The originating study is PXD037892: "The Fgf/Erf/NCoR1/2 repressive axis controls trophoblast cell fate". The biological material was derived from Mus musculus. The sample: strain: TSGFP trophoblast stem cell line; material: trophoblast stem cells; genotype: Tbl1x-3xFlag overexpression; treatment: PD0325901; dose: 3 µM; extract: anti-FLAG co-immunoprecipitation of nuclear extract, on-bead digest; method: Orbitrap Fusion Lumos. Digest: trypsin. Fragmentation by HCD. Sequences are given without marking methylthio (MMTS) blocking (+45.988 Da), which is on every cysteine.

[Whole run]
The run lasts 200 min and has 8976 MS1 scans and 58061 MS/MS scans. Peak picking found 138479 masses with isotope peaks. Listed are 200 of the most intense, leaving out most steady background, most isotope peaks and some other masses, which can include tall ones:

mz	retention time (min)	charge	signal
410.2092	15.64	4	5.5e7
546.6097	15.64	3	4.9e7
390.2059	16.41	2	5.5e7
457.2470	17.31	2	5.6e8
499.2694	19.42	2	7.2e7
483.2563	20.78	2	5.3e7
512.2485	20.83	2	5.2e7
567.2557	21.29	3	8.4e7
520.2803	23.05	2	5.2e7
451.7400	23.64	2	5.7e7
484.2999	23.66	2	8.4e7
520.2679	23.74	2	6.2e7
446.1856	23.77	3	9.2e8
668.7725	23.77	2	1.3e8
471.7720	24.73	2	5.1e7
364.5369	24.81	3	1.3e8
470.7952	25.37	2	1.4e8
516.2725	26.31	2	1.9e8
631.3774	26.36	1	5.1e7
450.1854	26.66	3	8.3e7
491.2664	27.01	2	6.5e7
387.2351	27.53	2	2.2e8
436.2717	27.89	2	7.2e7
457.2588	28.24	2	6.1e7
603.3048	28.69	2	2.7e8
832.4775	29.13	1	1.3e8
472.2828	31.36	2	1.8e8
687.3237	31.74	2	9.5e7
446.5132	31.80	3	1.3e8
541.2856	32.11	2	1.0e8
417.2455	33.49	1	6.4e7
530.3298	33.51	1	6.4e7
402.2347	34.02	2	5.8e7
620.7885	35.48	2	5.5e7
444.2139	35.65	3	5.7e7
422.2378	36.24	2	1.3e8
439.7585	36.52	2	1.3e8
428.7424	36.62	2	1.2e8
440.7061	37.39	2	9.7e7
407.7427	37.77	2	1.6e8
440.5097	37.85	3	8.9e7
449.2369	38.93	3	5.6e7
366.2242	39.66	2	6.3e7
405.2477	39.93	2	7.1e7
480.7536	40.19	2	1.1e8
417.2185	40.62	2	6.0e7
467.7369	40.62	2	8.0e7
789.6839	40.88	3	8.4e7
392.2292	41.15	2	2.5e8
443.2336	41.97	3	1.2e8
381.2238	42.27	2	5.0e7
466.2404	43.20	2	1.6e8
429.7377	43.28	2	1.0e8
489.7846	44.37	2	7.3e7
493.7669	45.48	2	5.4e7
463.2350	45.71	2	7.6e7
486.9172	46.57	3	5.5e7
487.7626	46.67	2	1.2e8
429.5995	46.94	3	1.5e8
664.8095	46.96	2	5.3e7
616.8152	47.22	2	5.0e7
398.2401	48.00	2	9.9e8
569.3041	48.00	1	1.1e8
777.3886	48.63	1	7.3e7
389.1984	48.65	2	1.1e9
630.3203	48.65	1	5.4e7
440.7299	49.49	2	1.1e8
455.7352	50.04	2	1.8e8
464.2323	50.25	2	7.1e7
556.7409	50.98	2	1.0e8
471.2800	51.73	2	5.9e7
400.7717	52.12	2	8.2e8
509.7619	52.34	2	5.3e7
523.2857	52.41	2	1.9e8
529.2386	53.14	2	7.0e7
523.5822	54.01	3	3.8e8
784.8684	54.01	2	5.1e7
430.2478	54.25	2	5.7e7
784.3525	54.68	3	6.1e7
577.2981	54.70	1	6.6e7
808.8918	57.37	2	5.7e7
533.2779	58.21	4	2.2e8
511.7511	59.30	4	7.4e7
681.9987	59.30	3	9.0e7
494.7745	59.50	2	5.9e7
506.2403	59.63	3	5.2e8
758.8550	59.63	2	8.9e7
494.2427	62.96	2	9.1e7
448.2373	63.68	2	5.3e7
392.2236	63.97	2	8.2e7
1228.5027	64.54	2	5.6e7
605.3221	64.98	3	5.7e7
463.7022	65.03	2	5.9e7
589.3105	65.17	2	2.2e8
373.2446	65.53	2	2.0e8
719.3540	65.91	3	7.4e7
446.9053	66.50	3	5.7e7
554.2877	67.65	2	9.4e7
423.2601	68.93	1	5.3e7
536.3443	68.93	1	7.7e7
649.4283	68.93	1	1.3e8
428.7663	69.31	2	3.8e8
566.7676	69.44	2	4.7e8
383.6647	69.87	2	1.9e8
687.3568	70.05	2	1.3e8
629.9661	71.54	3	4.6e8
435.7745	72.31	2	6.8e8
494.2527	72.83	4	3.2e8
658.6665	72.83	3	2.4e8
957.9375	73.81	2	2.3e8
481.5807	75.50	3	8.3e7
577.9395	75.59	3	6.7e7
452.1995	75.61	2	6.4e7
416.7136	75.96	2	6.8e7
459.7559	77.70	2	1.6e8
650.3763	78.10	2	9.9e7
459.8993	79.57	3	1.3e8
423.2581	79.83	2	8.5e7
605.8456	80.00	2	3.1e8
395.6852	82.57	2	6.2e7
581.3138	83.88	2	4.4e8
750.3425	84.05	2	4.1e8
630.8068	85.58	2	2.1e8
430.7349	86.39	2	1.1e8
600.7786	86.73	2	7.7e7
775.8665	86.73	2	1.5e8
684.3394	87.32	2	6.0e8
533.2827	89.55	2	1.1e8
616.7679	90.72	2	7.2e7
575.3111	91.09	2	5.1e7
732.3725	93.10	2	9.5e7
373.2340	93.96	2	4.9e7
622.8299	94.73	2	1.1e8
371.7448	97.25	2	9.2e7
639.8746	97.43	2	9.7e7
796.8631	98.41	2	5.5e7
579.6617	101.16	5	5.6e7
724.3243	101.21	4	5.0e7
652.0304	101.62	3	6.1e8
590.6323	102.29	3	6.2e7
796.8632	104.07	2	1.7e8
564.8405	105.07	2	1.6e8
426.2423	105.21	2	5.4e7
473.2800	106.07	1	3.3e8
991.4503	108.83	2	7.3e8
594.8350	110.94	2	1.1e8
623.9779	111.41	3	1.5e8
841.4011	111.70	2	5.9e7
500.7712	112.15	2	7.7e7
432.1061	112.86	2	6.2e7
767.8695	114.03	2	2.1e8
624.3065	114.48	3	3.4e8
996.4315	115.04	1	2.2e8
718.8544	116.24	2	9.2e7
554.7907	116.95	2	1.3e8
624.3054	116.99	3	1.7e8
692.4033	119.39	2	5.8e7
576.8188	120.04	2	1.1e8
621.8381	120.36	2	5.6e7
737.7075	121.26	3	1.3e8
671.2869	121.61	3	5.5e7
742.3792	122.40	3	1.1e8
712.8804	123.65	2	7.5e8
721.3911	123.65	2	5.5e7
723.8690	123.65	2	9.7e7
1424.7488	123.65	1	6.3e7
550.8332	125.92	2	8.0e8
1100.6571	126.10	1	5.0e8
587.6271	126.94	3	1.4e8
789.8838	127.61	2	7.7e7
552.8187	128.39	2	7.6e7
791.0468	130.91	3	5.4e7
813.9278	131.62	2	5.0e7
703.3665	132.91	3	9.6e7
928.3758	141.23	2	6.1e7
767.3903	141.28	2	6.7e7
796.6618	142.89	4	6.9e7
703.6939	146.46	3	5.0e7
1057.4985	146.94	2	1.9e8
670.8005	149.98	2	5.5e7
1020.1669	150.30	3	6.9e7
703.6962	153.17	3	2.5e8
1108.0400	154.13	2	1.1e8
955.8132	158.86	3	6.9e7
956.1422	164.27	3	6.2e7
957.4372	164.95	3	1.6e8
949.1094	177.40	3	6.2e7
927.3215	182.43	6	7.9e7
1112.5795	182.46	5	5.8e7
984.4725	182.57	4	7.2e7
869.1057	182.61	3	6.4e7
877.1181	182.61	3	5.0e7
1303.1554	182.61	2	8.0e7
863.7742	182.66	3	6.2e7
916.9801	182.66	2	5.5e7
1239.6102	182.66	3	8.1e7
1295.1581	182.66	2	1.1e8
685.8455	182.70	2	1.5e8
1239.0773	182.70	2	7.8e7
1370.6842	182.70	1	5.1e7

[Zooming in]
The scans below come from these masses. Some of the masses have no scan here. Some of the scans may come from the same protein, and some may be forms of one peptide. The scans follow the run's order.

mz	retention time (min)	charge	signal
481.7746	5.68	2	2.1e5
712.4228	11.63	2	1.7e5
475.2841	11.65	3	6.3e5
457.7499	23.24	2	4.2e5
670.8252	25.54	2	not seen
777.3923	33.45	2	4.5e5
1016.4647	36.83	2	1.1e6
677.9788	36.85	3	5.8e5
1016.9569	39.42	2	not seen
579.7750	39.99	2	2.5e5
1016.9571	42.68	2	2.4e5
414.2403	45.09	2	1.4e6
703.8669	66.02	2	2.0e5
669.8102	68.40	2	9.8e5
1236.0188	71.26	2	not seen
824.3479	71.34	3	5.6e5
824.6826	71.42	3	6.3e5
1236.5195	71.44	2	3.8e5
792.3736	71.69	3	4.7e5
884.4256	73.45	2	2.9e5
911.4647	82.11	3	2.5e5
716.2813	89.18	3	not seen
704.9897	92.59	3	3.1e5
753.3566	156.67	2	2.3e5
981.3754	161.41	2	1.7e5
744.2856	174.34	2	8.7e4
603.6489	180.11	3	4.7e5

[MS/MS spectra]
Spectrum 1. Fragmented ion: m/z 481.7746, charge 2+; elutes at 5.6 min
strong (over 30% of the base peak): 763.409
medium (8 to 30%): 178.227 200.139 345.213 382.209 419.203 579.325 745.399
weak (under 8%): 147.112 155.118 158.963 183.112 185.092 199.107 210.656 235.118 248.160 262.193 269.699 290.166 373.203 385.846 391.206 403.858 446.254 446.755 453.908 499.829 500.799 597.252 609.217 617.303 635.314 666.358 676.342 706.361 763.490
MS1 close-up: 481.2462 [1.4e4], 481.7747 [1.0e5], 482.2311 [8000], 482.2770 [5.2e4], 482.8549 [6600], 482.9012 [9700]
Ion assignments:
763.41,y7
200.14,b2
382.21,y7(2+)
579.33,y5
419.20,internal PSPH
345.21,y3
745.40,y7-18
183.11,b2-17
666.36,y6
185.09,internal PS
373.20,y7-18(2+)
290.17,y5(2+)
147.11,y1
248.16,y2
617.30,internal PSPHPT
235.12,internal PH
446.25,y8(2+)
199.11,internal PT
Peptide: AKPSPHPTK
Estimated probability: 0.99
Protein: Zinc finger, MYND-type containing 8 (Zmynd8, A2A482)

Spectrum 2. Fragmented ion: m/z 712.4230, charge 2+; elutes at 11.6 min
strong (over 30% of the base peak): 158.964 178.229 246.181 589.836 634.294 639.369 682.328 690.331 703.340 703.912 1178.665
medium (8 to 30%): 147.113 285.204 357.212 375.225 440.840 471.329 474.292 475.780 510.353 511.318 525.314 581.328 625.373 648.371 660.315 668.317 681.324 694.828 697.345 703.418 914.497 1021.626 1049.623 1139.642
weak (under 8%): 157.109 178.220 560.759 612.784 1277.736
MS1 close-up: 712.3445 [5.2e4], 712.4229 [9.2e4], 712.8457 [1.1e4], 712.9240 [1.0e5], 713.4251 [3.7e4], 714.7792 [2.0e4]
Ion assignments:
639.37,b11(2+)
589.84,b10(2+)
703.91,precursor-17(2+)
246.18,y2
1178.67,b10
510.35,b4
703.42,precursor-18(2+)
525.31,b9(2+)
914.50,y8
1049.62,b9
475.78,b8(2+)
375.23,y3
147.11,y1
625.37,y11-18(2+)
581.33,b10-17(2+)
474.29,y4
1021.63,a9
285.20,b2
1139.64,y10
357.21,y3-18
1277.74,b11
Peptide: RKPKPTNQVEVK
Estimated probability: 0.99
Protein: Zinc finger, MYND-type containing 8 (Zmynd8, A2A482)

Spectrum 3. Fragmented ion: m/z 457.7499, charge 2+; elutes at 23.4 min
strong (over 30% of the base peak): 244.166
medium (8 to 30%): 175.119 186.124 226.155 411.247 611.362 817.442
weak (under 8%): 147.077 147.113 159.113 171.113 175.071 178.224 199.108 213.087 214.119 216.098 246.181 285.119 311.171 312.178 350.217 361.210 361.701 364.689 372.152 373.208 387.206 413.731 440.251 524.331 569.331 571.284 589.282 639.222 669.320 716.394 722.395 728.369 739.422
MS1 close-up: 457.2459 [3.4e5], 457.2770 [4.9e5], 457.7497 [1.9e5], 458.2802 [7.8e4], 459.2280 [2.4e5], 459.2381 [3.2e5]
Compared with scan 2, the neutral mass is about 509.35 Da lighter. Shared peaks include that scan's y1 and y2. Shifted by that mass: scan 2's b10 to 669.32 (b6 here).
Ion assignments:
817.44,y7
147.11,y1
716.39,y6
246.18,y2
199.11,b2
171.11,a2
669.32,b6
Peptide: PTNQVEVK
Estimated probability: 0.60
Protein: Zinc finger, MYND-type containing 8 (Zmynd8, A2A482), if the peptide is right

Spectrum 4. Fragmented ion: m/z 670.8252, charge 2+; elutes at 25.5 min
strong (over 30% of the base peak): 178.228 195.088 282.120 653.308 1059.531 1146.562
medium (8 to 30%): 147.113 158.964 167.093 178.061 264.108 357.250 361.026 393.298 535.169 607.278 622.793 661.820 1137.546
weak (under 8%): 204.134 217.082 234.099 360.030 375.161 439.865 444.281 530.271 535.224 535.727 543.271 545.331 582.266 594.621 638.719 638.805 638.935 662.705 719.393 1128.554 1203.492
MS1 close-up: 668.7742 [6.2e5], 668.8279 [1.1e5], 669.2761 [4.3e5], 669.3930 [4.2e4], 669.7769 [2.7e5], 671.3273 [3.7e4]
Ion assignments:
1059.53,y10
195.09,b2
282.12,b3
1146.56,y11
264.11,b3-18
661.82,precursor-18(2+)
147.11,y1
167.09,a2
357.25,y3
530.27,y10(2+)
719.39,y7
444.28,y4
1128.55,y11-18
545.33,y5
Peptide: GHSPQDSSTSPIK
Estimated probability: 0.99
Protein: Zinc finger, MYND-type containing 8 (Zmynd8, A2A482)

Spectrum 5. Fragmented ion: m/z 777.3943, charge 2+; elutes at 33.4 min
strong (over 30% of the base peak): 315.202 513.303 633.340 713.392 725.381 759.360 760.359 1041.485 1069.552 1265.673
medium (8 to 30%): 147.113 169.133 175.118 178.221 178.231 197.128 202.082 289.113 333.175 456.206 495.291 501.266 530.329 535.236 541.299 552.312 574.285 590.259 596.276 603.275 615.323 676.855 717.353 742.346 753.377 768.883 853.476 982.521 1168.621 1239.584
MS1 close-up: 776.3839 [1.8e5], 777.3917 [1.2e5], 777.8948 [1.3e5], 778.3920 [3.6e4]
Ion assignments:
513.30,y5
315.20,y3
1041.49,b10
1069.55,y10
633.34,y12(2+)
1265.67,y12
725.38,y7
676.86,y13(2+)
202.08,b2
495.29,y5-18
853.48,y8
147.11,y1
1239.58,b12
289.11,b3
1168.62,y11
169.13,internal PV-28
197.13,internal PV
982.52,y9
768.88,precursor-17(2+)
541.30,internal PVSEK
Peptide: SNSPVSEKPDPTPAK
Estimated probability: 0.99
Protein: Zinc finger, MYND-type containing 8 (Zmynd8, A2A482)

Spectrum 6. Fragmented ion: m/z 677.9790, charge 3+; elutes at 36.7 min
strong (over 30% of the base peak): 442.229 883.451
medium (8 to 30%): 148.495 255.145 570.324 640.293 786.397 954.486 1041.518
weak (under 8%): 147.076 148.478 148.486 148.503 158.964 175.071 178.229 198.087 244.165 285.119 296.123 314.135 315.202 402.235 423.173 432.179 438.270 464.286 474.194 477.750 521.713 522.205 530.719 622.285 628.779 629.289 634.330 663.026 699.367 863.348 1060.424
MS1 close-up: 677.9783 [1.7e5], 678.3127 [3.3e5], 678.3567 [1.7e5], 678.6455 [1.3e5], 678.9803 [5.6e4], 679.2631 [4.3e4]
Ion assignments:
883.45,y9
442.23,y9(2+)
570.32,y6
1041.52,y11
786.40,y8
954.49,y10
244.17,y2
175.07,b2
1060.42,b11-18
296.12,internal PSE-18
863.35,b9
314.14,internal PSE
474.19,b5
285.12,b3-18
315.20,y3
699.37,y7
402.24,y4
477.75,y10(2+)
147.08,a2
Peptide: SSQGNSSNTQSAPSEPASAPK
Estimated probability: 0.99
Protein: Zinc finger, MYND-type containing 8 (Zmynd8, A2A482)

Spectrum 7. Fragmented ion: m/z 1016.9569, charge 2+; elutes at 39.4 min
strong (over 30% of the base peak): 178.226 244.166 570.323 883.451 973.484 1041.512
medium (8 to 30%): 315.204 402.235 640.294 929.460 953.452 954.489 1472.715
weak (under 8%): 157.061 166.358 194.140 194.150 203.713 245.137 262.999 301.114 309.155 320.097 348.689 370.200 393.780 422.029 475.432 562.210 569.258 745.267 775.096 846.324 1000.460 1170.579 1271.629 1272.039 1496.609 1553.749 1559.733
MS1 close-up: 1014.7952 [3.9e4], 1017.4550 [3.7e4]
Ion assignments:
883.45,y9
570.32,y6
1041.51,y11
244.17,y2
954.49,y10
315.20,y3
402.24,y4
562.21,b6
301.11,internal QGN(deam)
846.32,b9-18
745.27,b8-18
569.26,internal PSEPAS
157.06,b2-18
Peptide: SSQGN(deam)SSNTQSAPSEPASAPK
Estimated probability: 0.40
Runners-up: SSQGNSSNTQ(deam)SAPSEPASAPK - 0.25; SSQ(deam)GNSSNTQSAPSEPASAPK - 0.15; SSQGNSSN(deam)TQSAPSEPASAPK - 0.10
Protein: Zinc finger, MYND-type containing 8 (Zmynd8, A2A482)

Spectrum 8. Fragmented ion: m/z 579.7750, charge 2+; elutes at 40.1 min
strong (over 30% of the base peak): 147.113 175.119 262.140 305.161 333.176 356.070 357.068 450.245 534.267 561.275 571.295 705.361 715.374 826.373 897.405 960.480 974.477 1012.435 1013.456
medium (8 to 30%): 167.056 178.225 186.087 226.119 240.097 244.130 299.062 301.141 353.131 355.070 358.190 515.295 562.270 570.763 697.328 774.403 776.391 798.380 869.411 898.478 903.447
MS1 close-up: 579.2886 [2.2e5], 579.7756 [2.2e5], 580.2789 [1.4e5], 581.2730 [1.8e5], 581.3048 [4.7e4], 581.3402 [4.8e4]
Ion assignments:
1012.44,b8
826.37,b6
147.11,y1
262.14,y2
897.41,b7
534.27,b4
333.18,y3
697.33,b5
570.76,precursor-18(2+)
869.41,a7
798.38,a6
244.13,y2-18
Peptide: RTFEYEADK
Estimated probability: 0.99
Protein: DENN domain-containing protein 2B (Dennd2b, Q924W7)

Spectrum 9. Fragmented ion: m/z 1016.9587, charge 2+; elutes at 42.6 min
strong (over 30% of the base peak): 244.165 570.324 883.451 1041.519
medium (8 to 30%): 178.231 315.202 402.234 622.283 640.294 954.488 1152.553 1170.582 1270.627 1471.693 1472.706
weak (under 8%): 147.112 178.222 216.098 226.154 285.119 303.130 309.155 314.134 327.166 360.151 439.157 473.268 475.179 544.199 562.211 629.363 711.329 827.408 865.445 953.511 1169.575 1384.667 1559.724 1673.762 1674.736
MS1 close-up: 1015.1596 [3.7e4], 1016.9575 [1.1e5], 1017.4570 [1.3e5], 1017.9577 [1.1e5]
Against scan 6, this peptide measures about 0.99 Da heavier. The peaks in common include that scan's y2, y3, y4, y6, y9, y10 and y11. Shifted by that mass: scan 6's b5 to 475.18.
Ion assignments:
883.45,y9
570.32,y6
1041.52,y11
244.17,y2
954.49,y10
315.20,y3
1270.63,y13
402.23,y4
1472.71,y15+i
1471.69,y15
1152.55,y12-17
226.15,y2-18
1169.58,y12
1384.67,y14
865.45,y9-18
285.12,b3-18
544.20,b6-18
327.17,internal PASA
303.13,b3
475.18,b5
147.11,y1
360.15,b4
314.13,internal PSE
1673.76,y17
216.10,internal SQ
562.21,b6
473.27,y5
Peptide: SSQGN(deam)SSNTQSAPSEPASAPK
Estimated probability: 0.98
Protein: Zinc finger, MYND-type containing 8 (Zmynd8, A2A482)

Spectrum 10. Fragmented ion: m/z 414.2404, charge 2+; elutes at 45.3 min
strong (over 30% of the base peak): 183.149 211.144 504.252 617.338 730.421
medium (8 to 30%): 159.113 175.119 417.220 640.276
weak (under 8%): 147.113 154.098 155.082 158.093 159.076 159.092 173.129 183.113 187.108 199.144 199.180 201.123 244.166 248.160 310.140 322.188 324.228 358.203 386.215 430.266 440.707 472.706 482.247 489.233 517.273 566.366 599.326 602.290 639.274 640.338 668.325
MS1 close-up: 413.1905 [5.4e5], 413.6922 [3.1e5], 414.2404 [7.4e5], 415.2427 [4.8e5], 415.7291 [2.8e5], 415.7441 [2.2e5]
Ion assignments:
617.34,y7
504.25,y6
183.15,a2
211.14,b2
730.42,y8
417.22,y5
175.12,y1
324.23,b3
173.13,internal LS-28
599.33,y7-18
201.12,internal LS
183.11,internal LS-18
158.09,y1-17
Peptide: PLLSGGAGR
Estimated probability: 0.99
Protein: Zinc finger, MYND-type containing 8 (Zmynd8, A2A482)

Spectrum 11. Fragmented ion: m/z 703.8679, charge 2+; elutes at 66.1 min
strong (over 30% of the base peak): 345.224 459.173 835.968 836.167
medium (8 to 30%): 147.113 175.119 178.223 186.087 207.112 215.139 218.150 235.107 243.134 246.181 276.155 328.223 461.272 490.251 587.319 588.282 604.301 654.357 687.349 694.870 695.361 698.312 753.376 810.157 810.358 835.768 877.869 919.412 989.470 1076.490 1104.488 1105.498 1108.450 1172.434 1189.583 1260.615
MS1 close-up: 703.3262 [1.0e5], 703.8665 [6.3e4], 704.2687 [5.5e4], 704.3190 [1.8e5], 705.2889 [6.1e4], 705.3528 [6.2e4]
Ion assignments:
654.36,b6
147.11,y1
1076.49,b10
1260.62,b12
989.47,b9
1189.58,b11
218.15,y2
753.38,y7
695.36,precursor-17(2+)
Peptide: RTLPADYGDSLAK
Estimated probability: 0.90
Protein: Upstream-binding protein 1 (Ubp1, Q811S7)

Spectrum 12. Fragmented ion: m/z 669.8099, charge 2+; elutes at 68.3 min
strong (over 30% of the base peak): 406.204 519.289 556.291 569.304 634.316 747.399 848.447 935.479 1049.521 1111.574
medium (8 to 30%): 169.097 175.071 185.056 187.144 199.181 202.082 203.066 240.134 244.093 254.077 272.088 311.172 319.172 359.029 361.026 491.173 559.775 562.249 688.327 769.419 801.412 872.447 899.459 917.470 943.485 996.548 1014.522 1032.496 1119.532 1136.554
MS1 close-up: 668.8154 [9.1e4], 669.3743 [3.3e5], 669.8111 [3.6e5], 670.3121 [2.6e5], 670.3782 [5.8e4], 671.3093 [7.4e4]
Ion assignments:
747.40,y7
634.32,y6
935.48,y9
848.45,y8
406.20,y4
519.29,y5
1049.52,y10
272.09,b3-18
203.07,b2
319.17,y3
175.07,a2
202.08,internal SN
1136.55,y11
185.06,b2-18
1032.50,y10-17
559.78,y11-18(2+)
1119.53,y11-17
491.17,b5
917.47,y9-18
Peptide: DSSNSTLDLSGSR
Estimated probability: 0.99
Protein: Zinc finger, MYND-type containing 8 (Zmynd8, A2A482)
Probable second peptide in the scan: LLPAAALTSEHSK, charge 2, m/z 669.37; its peaks: y6 688.33, y7 801.41, y8 872.45, y9 943.49, y10 1014.52, y11 1111.57

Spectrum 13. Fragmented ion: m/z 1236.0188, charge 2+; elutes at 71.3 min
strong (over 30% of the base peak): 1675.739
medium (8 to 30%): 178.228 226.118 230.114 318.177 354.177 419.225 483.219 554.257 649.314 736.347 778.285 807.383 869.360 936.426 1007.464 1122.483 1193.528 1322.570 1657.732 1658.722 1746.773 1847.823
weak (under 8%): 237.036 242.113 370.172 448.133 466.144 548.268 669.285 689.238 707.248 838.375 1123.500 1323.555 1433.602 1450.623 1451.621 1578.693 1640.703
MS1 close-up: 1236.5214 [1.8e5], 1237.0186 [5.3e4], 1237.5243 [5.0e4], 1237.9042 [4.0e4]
Ion assignments:
1675.74,y16
1007.46,y10
807.38,y8
736.35,y7
1122.48,y11
1193.53,y12
1746.77,y17
1658.72,y16-17
419.23,y4
1322.57,y13
230.11,internal TQ
936.43,y9
1847.82,y18
226.12,internal PQ
1657.73,y16-18
354.18,internal PQQ
649.31,y6
554.26,internal PQQEA
483.22,internal PQQE
778.29,b8-18
318.18,y3
838.38,y16(2+)
1433.60,y14-17
1451.62,y14+i
669.29,internal PQQEAD
707.25,b7-18
1450.62,y14
448.13,b4-18
237.04,b2
548.27,y5
1578.69,y15
466.14,b4
Peptide: SCTQSATAPQQEADAEASTETGNK
Estimated probability: 0.99
Protein: Zinc finger, MYND-type containing 8 (Zmynd8, A2A482)

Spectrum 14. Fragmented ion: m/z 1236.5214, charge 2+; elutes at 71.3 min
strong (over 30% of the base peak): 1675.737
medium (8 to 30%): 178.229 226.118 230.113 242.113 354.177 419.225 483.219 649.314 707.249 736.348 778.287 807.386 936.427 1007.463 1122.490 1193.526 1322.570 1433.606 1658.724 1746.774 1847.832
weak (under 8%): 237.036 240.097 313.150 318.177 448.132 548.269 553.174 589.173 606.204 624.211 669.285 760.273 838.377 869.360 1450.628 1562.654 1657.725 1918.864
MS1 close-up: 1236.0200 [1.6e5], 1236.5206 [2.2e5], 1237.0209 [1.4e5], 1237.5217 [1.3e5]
Ion assignments:
1675.74,y16
1007.46,y10
807.39,y8
736.35,y7
419.23,y4
1658.72,y16-17
1746.77,y17
936.43,y9
649.31,y6
1322.57,y13
1193.53,y12
1122.49,y11
230.11,internal TQ
1847.83,y18
354.18,internal PQQ
483.22,internal PQQE
707.25,b7-18
778.29,b8-18
226.12,internal PQ
1433.61,y14-17
669.29,internal PQQEAD
838.38,y16(2+)
1450.63,y14
548.27,y5
448.13,b4-18
1918.86,y19
237.04,b2
1657.73,y16-18
318.18,y3
553.17,b5
606.20,b6-18
624.21,b6
Peptide: SCTQSATAPQQEADAEASTETGNK picked at isotope +1
Estimated probability: 0.99
Protein: Zinc finger, MYND-type containing 8 (Zmynd8, A2A482)

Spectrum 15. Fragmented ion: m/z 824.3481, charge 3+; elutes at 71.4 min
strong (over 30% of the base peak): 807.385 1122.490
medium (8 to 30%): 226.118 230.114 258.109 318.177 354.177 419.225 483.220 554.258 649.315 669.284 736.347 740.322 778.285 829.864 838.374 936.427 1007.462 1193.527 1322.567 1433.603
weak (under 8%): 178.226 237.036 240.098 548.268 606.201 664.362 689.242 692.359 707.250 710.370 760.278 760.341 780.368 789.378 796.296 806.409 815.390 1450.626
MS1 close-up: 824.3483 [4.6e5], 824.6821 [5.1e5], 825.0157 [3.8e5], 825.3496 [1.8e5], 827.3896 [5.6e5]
Same neutral mass as scan 13, in a different charge state and at about the same time. Recurring here: that scan's y8, y9, y10, y11, y12, y13, y14 and y16(2+).
Ion assignments:
807.39,y8
1122.49,y11
736.35,y7
1193.53,y12
936.43,y9
1007.46,y10
226.12,internal PQ
838.37,y16(2+)
419.23,y4
354.18,internal PQQ
669.28,internal PQQEAD
778.29,b8-18
483.22,internal PQQE
1322.57,y13
649.32,y6
318.18,y3
554.26,internal PQQEA
230.11,internal TQ
1433.60,y14-17
258.11,internal QE
829.86,y16-17(2+)
548.27,y5
1450.63,y14
796.30,b8
707.25,b7-18
240.10,internal QE-18
237.04,b2
606.20,b6-18
789.38,y8-18
Peptide: SCTQSATAPQQEADAEASTETGNK
Estimated probability: 0.99
Protein: Zinc finger, MYND-type containing 8 (Zmynd8, A2A482)

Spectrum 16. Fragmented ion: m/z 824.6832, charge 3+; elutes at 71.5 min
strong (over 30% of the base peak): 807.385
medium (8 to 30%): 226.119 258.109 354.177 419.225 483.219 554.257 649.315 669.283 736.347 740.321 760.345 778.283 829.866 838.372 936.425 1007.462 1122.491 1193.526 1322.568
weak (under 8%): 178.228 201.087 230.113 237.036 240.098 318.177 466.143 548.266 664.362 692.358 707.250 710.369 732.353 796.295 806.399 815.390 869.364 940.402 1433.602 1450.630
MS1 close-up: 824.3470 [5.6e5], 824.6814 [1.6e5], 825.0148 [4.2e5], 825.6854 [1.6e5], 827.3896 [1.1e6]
Ion assignments:
807.39,y8
736.35,y7
1122.49,y11
936.43,y9
226.12,internal PQ
1193.53,y12
1007.46,y10
419.23,y4
354.18,internal PQQ
838.37,y16(2+)
669.28,internal PQQEAD
483.22,internal PQQE
778.28,b8-18
649.32,y6
1322.57,y13
258.11,internal QE
829.87,y16-17(2+)
554.26,internal PQQEA
230.11,internal TQ
1450.63,y14
318.18,y3
237.04,b2
548.27,y5
1433.60,y14-17
707.25,b7-18
796.30,b8
240.10,internal QE-18
201.09,internal EA
466.14,b4
Peptide: SCTQSATAPQQEADAEASTETGNK picked at isotope +1
Estimated probability: 0.99
Protein: Zinc finger, MYND-type containing 8 (Zmynd8, A2A482)

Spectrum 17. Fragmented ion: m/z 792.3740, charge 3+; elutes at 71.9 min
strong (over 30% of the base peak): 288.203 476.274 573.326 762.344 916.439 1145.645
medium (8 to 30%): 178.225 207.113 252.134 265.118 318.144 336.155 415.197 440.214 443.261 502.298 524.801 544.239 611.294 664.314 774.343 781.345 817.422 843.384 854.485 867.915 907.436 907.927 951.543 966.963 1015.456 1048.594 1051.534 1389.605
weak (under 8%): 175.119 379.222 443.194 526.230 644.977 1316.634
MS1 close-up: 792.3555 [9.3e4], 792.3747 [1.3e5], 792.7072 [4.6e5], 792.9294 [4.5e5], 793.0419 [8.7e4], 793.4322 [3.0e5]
Ion assignments:
916.44,y16(2+)
415.20,a4
817.42,y7
1051.53,y9
966.96,y17(2+)
544.24,b5
443.26,y4
1015.46,b18(2+)
907.93,y16-17(2+)
336.16,internal AYT
867.92,y15(2+)
843.38,b8
907.44,y16-18(2+)
318.14,internal AYT-18
252.13,a3
443.19,b4
526.23,b5-18
1316.63,y11
Peptide: (pyro)-QPAYTPTTTDHQPHPNYPAQK
Estimated probability: 0.90
Protein: Zinc finger, MYND-type containing 8 (Zmynd8, A2A482)
Probable second peptide in the scan: SPSPAPPPPPPPPPPR, charge 2, m/z 792.93; its peaks: y1 175.12, b5 440.21, y8 854.49, y9 951.54, y10 1048.59, y11 1145.65

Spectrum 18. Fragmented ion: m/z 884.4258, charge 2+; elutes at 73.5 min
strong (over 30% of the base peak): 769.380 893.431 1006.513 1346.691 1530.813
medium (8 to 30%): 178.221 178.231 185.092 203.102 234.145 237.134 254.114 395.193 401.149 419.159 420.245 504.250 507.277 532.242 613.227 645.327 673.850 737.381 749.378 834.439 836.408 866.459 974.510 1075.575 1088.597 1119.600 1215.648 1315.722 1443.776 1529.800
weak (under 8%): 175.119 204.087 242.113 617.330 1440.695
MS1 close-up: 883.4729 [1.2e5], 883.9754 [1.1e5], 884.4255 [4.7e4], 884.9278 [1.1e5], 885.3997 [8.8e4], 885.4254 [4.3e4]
Ion assignments:
893.43,y9
769.38,y15(2+)
1006.51,y10
234.15,y2
1119.60,y11
737.38,y15-64(2+)
836.41,y8
532.24,internal PSSM(ox)L
185.09,internal PS
419.16,internal PSSM(ox)
645.33,internal PSSM(ox)LL
420.25,y4
749.38,y7
507.28,y5
203.10,a2
1440.70,y14
617.33,y6-18
Peptide: ETPSSM(ox)LLGSNQSSVSK
Estimated probability: 0.99
Protein: Zinc finger, MYND-type containing 8 (Zmynd8, A2A482)

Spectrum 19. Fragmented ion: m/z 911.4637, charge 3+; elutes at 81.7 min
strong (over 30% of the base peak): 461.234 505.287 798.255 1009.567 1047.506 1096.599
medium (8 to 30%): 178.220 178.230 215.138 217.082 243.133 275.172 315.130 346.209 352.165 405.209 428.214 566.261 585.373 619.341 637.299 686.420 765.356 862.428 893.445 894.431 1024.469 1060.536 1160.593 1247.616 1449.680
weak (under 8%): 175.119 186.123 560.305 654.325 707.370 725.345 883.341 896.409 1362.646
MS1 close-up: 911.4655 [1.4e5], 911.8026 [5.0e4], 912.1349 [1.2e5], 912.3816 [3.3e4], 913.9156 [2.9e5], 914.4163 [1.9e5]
Ion assignments:
1009.57,y9
505.29,y9(2+)
1096.60,y10
315.13,b3
1060.54,y21(2+)
585.37,y5
686.42,y6
428.21,b4
186.12,y3-18(2+)
175.12,y1
Peptide: QDAIGKPPPSSTSAGNQSPPETPVLTR
Estimated probability: 0.90
Protein: Zinc finger, MYND-type containing 8 (Zmynd8, A2A482)

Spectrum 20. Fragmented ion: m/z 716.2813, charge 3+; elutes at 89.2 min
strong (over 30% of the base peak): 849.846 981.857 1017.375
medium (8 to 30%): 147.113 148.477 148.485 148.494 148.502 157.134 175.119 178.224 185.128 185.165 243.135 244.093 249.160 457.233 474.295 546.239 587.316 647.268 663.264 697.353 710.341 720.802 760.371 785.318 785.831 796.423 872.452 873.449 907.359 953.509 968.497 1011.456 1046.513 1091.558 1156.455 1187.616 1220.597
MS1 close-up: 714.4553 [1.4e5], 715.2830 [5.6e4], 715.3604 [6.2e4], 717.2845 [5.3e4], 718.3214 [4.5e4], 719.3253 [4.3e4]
Ion assignments:
981.86,y17(2+)
1017.38,y18(2+)
849.85,y15(2+)
720.80,y13(2+)
185.13,b2
907.36,y16(2+)
785.32,y14(2+)
157.13,a2
546.24,y10(2+)
647.27,y12(2+)
244.09,internal GEG
760.37,y7
175.12,y1
Peptide: IACDEEFSDSEDEGEGGRR
Estimated probability: 0.99
Protein: Histone deacetylase 2 (Hdac2, P70288)

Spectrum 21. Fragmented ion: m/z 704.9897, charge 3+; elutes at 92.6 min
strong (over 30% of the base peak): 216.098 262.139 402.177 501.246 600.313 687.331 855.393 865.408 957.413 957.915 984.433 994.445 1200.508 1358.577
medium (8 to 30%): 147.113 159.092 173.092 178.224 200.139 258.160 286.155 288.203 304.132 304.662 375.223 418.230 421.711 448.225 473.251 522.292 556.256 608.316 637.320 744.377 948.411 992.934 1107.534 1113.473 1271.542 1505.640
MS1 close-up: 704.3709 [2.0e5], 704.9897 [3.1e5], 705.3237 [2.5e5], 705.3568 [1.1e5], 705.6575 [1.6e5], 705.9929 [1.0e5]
Ion assignments:
957.92,y17(2+)+i
957.41,y17(2+)
1358.58,y12
984.43,y8
855.39,y7
1200.51,y10
262.14,y2
992.93,y18(2+)
522.29,y4
608.32,b6
1271.54,y11
200.14,b2
948.41,y17-18(2+)
421.71,b8(2+)
375.22,y3
147.11,y1
1113.47,y9
304.66,b6(2+)
556.26,b11-18(2+)
1505.64,y13
637.32,y5
448.23,b9-18(2+)
Peptide: KAPSSHFSASEESMDFLDK
Estimated probability: 0.99
Protein: Zinc finger, MYND-type containing 8 (Zmynd8, A2A482)

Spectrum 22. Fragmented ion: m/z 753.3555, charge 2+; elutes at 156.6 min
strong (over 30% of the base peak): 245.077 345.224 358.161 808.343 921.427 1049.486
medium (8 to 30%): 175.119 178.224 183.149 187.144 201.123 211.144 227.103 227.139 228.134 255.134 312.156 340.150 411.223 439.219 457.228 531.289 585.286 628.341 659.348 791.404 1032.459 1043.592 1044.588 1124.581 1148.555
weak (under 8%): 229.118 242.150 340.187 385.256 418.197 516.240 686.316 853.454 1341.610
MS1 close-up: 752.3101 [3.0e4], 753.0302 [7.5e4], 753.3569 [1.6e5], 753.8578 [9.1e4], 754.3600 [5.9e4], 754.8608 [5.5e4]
Ion assignments:
808.34,y8
1049.49,y10
921.43,y9
358.16,b3
245.08,b2
345.22,y3
659.35,y7
1148.56,y11
1032.46,y10-17
175.12,y1
340.15,b3-18
228.13,internal VQ
531.29,y5
201.12,internal DL-28
439.22,b4-18
457.23,b4
585.29,b5
242.15,internal QI
229.12,internal DL
516.24,y10-18(2+)
Peptide: EDLVQICGAADGIR
Estimated probability: 0.99
Protein: Upstream-binding protein 1 (Ubp1, Q811S7)

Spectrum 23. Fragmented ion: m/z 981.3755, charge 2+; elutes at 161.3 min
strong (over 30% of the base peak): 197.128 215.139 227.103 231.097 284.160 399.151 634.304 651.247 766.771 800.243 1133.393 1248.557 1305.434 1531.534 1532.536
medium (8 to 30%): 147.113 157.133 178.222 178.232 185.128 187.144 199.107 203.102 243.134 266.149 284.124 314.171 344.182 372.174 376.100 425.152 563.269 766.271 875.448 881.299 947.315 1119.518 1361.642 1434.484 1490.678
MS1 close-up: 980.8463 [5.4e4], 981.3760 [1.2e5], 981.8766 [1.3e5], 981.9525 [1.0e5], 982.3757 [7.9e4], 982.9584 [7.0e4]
Ion assignments:
651.25,y5
1532.54,y12+i
1531.53,y12
800.24,y6
284.16,b3-18
399.15,internal PEGD
215.14,b2
227.10,internal EP
1305.43,y10
1133.39,y8
766.77,y12(2+)+i
197.13,b2-18
766.27,y12(2+)
947.32,y7
187.14,a2
199.11,internal EP-28
425.15,y3
147.11,y1
1434.48,y11
376.10,internal CPE
284.12,internal PEG
Peptide: LTSEPEGDWFCPECEK
Estimated probability: 0.99
Protein: Zinc finger, MYND-type containing 8 (Zmynd8, A2A482)

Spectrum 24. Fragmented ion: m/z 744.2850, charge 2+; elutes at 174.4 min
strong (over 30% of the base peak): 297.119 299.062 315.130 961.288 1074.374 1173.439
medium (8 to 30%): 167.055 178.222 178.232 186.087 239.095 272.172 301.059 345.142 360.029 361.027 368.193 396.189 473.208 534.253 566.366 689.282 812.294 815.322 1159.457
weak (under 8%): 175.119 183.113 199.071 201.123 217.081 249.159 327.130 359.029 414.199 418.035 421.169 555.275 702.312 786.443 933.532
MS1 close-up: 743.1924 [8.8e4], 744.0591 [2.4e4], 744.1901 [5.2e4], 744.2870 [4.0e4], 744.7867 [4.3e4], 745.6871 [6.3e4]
Ion assignments:
961.29,y7
1074.37,y8
297.12,b3-18
1173.44,y9
315.13,b3
812.29,y6
396.19,b4-18
272.17,y2
534.25,y4
186.09,internal GQ
414.20,b4
175.12,y1
421.17,y3
Peptide: EGQVLCCELCPR
Estimated probability: 0.99
Protein: Zinc finger, MYND-type containing 8 (Zmynd8, A2A482)

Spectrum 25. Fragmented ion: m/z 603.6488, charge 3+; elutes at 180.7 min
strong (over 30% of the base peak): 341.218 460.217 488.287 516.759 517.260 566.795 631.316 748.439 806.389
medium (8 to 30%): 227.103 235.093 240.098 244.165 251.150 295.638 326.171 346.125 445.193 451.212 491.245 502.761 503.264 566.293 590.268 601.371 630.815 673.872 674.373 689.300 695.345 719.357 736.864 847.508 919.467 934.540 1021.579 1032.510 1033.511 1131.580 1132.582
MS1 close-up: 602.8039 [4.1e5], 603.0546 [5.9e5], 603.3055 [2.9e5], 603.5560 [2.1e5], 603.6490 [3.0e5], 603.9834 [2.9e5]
Ion assignments: -
Peptide: unassigned
A peptide near this m/z would explain some peaks: HLSDHLSELVEQTLSDLEQSK, charge 4, m/z 602.80; its peaks: b2 251.15, y4 491.25, b5 590.27, y6 719.36, y7 806.39, y8 919.47, b9 1032.51, b10 1131.58

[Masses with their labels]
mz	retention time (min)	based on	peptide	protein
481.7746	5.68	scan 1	AKPSPHPTK	Zmynd8
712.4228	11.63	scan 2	RKPKPTNQVEVK	Zmynd8
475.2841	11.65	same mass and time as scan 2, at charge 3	RKPKPTNQVEVK	Zmynd8
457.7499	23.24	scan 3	PTNQVEVK (uncertain)	Zmynd8, if the peptide is right
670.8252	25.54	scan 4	GHSPQDSSTSPIK	Zmynd8
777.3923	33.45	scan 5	SNSPVSEKPDPTPAK	Zmynd8
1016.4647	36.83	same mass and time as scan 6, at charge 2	SSQGNSSNTQSAPSEPASAPK	Zmynd8
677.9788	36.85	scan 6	SSQGNSSNTQSAPSEPASAPK	Zmynd8
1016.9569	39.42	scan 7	SSQGN(deam)SSNTQSAPSEPASAPK (site uncertain)	Zmynd8
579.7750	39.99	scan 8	RTFEYEADK	Dennd2b
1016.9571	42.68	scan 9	SSQGN(deam)SSNTQSAPSEPASAPK	Zmynd8
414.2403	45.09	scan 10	PLLSGGAGR	Zmynd8
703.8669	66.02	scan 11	RTLPADYGDSLAK	Ubp1
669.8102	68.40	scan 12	DSSNSTLDLSGSR	Zmynd8
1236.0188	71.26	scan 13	SCTQSATAPQQEADAEASTETGNK	Zmynd8
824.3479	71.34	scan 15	SCTQSATAPQQEADAEASTETGNK	Zmynd8
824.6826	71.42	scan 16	SCTQSATAPQQEADAEASTETGNK picked at isotope +1	Zmynd8
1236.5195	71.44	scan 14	SCTQSATAPQQEADAEASTETGNK picked at isotope +1	Zmynd8
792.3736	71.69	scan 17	(pyro)-QPAYTPTTTDHQPHPNYPAQK	Zmynd8
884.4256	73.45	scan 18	ETPSSM(ox)LLGSNQSSVSK	Zmynd8
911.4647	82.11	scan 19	QDAIGKPPPSSTSAGNQSPPETPVLTR	Zmynd8
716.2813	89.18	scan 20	IACDEEFSDSEDEGEGGRR	Hdac2
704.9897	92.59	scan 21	KAPSSHFSASEESMDFLDK	Zmynd8
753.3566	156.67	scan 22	EDLVQICGAADGIR	Ubp1
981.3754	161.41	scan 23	LTSEPEGDWFCPECEK	Zmynd8
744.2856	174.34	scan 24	EGQVLCCELCPR	Zmynd8
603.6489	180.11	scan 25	unlabelled	-

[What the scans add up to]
- Scans 1, 2, 4, 5, 6, 7, 9, 10, 12, 13, 14, 15, 16, 17, 18, 19, 21, 23 and 24: 14 peptides of Zinc finger, MYND-type containing 8 (Zmynd8, A2A482). These scans cover residues 31-43, 72-83, 92-107, 389-397, 428-446, 611-622, 627-641, 656-664, 717-743, 1048-1092, 1103-1132 and 1137-1157 of its 1206 residues. Scan 3 may belong here too.
- Scans 11 and 22: 2 peptides of Upstream-binding protein 1 (Ubp1, Q811S7). These scans cover residues 294-306 and 403-416 of its 540 residues.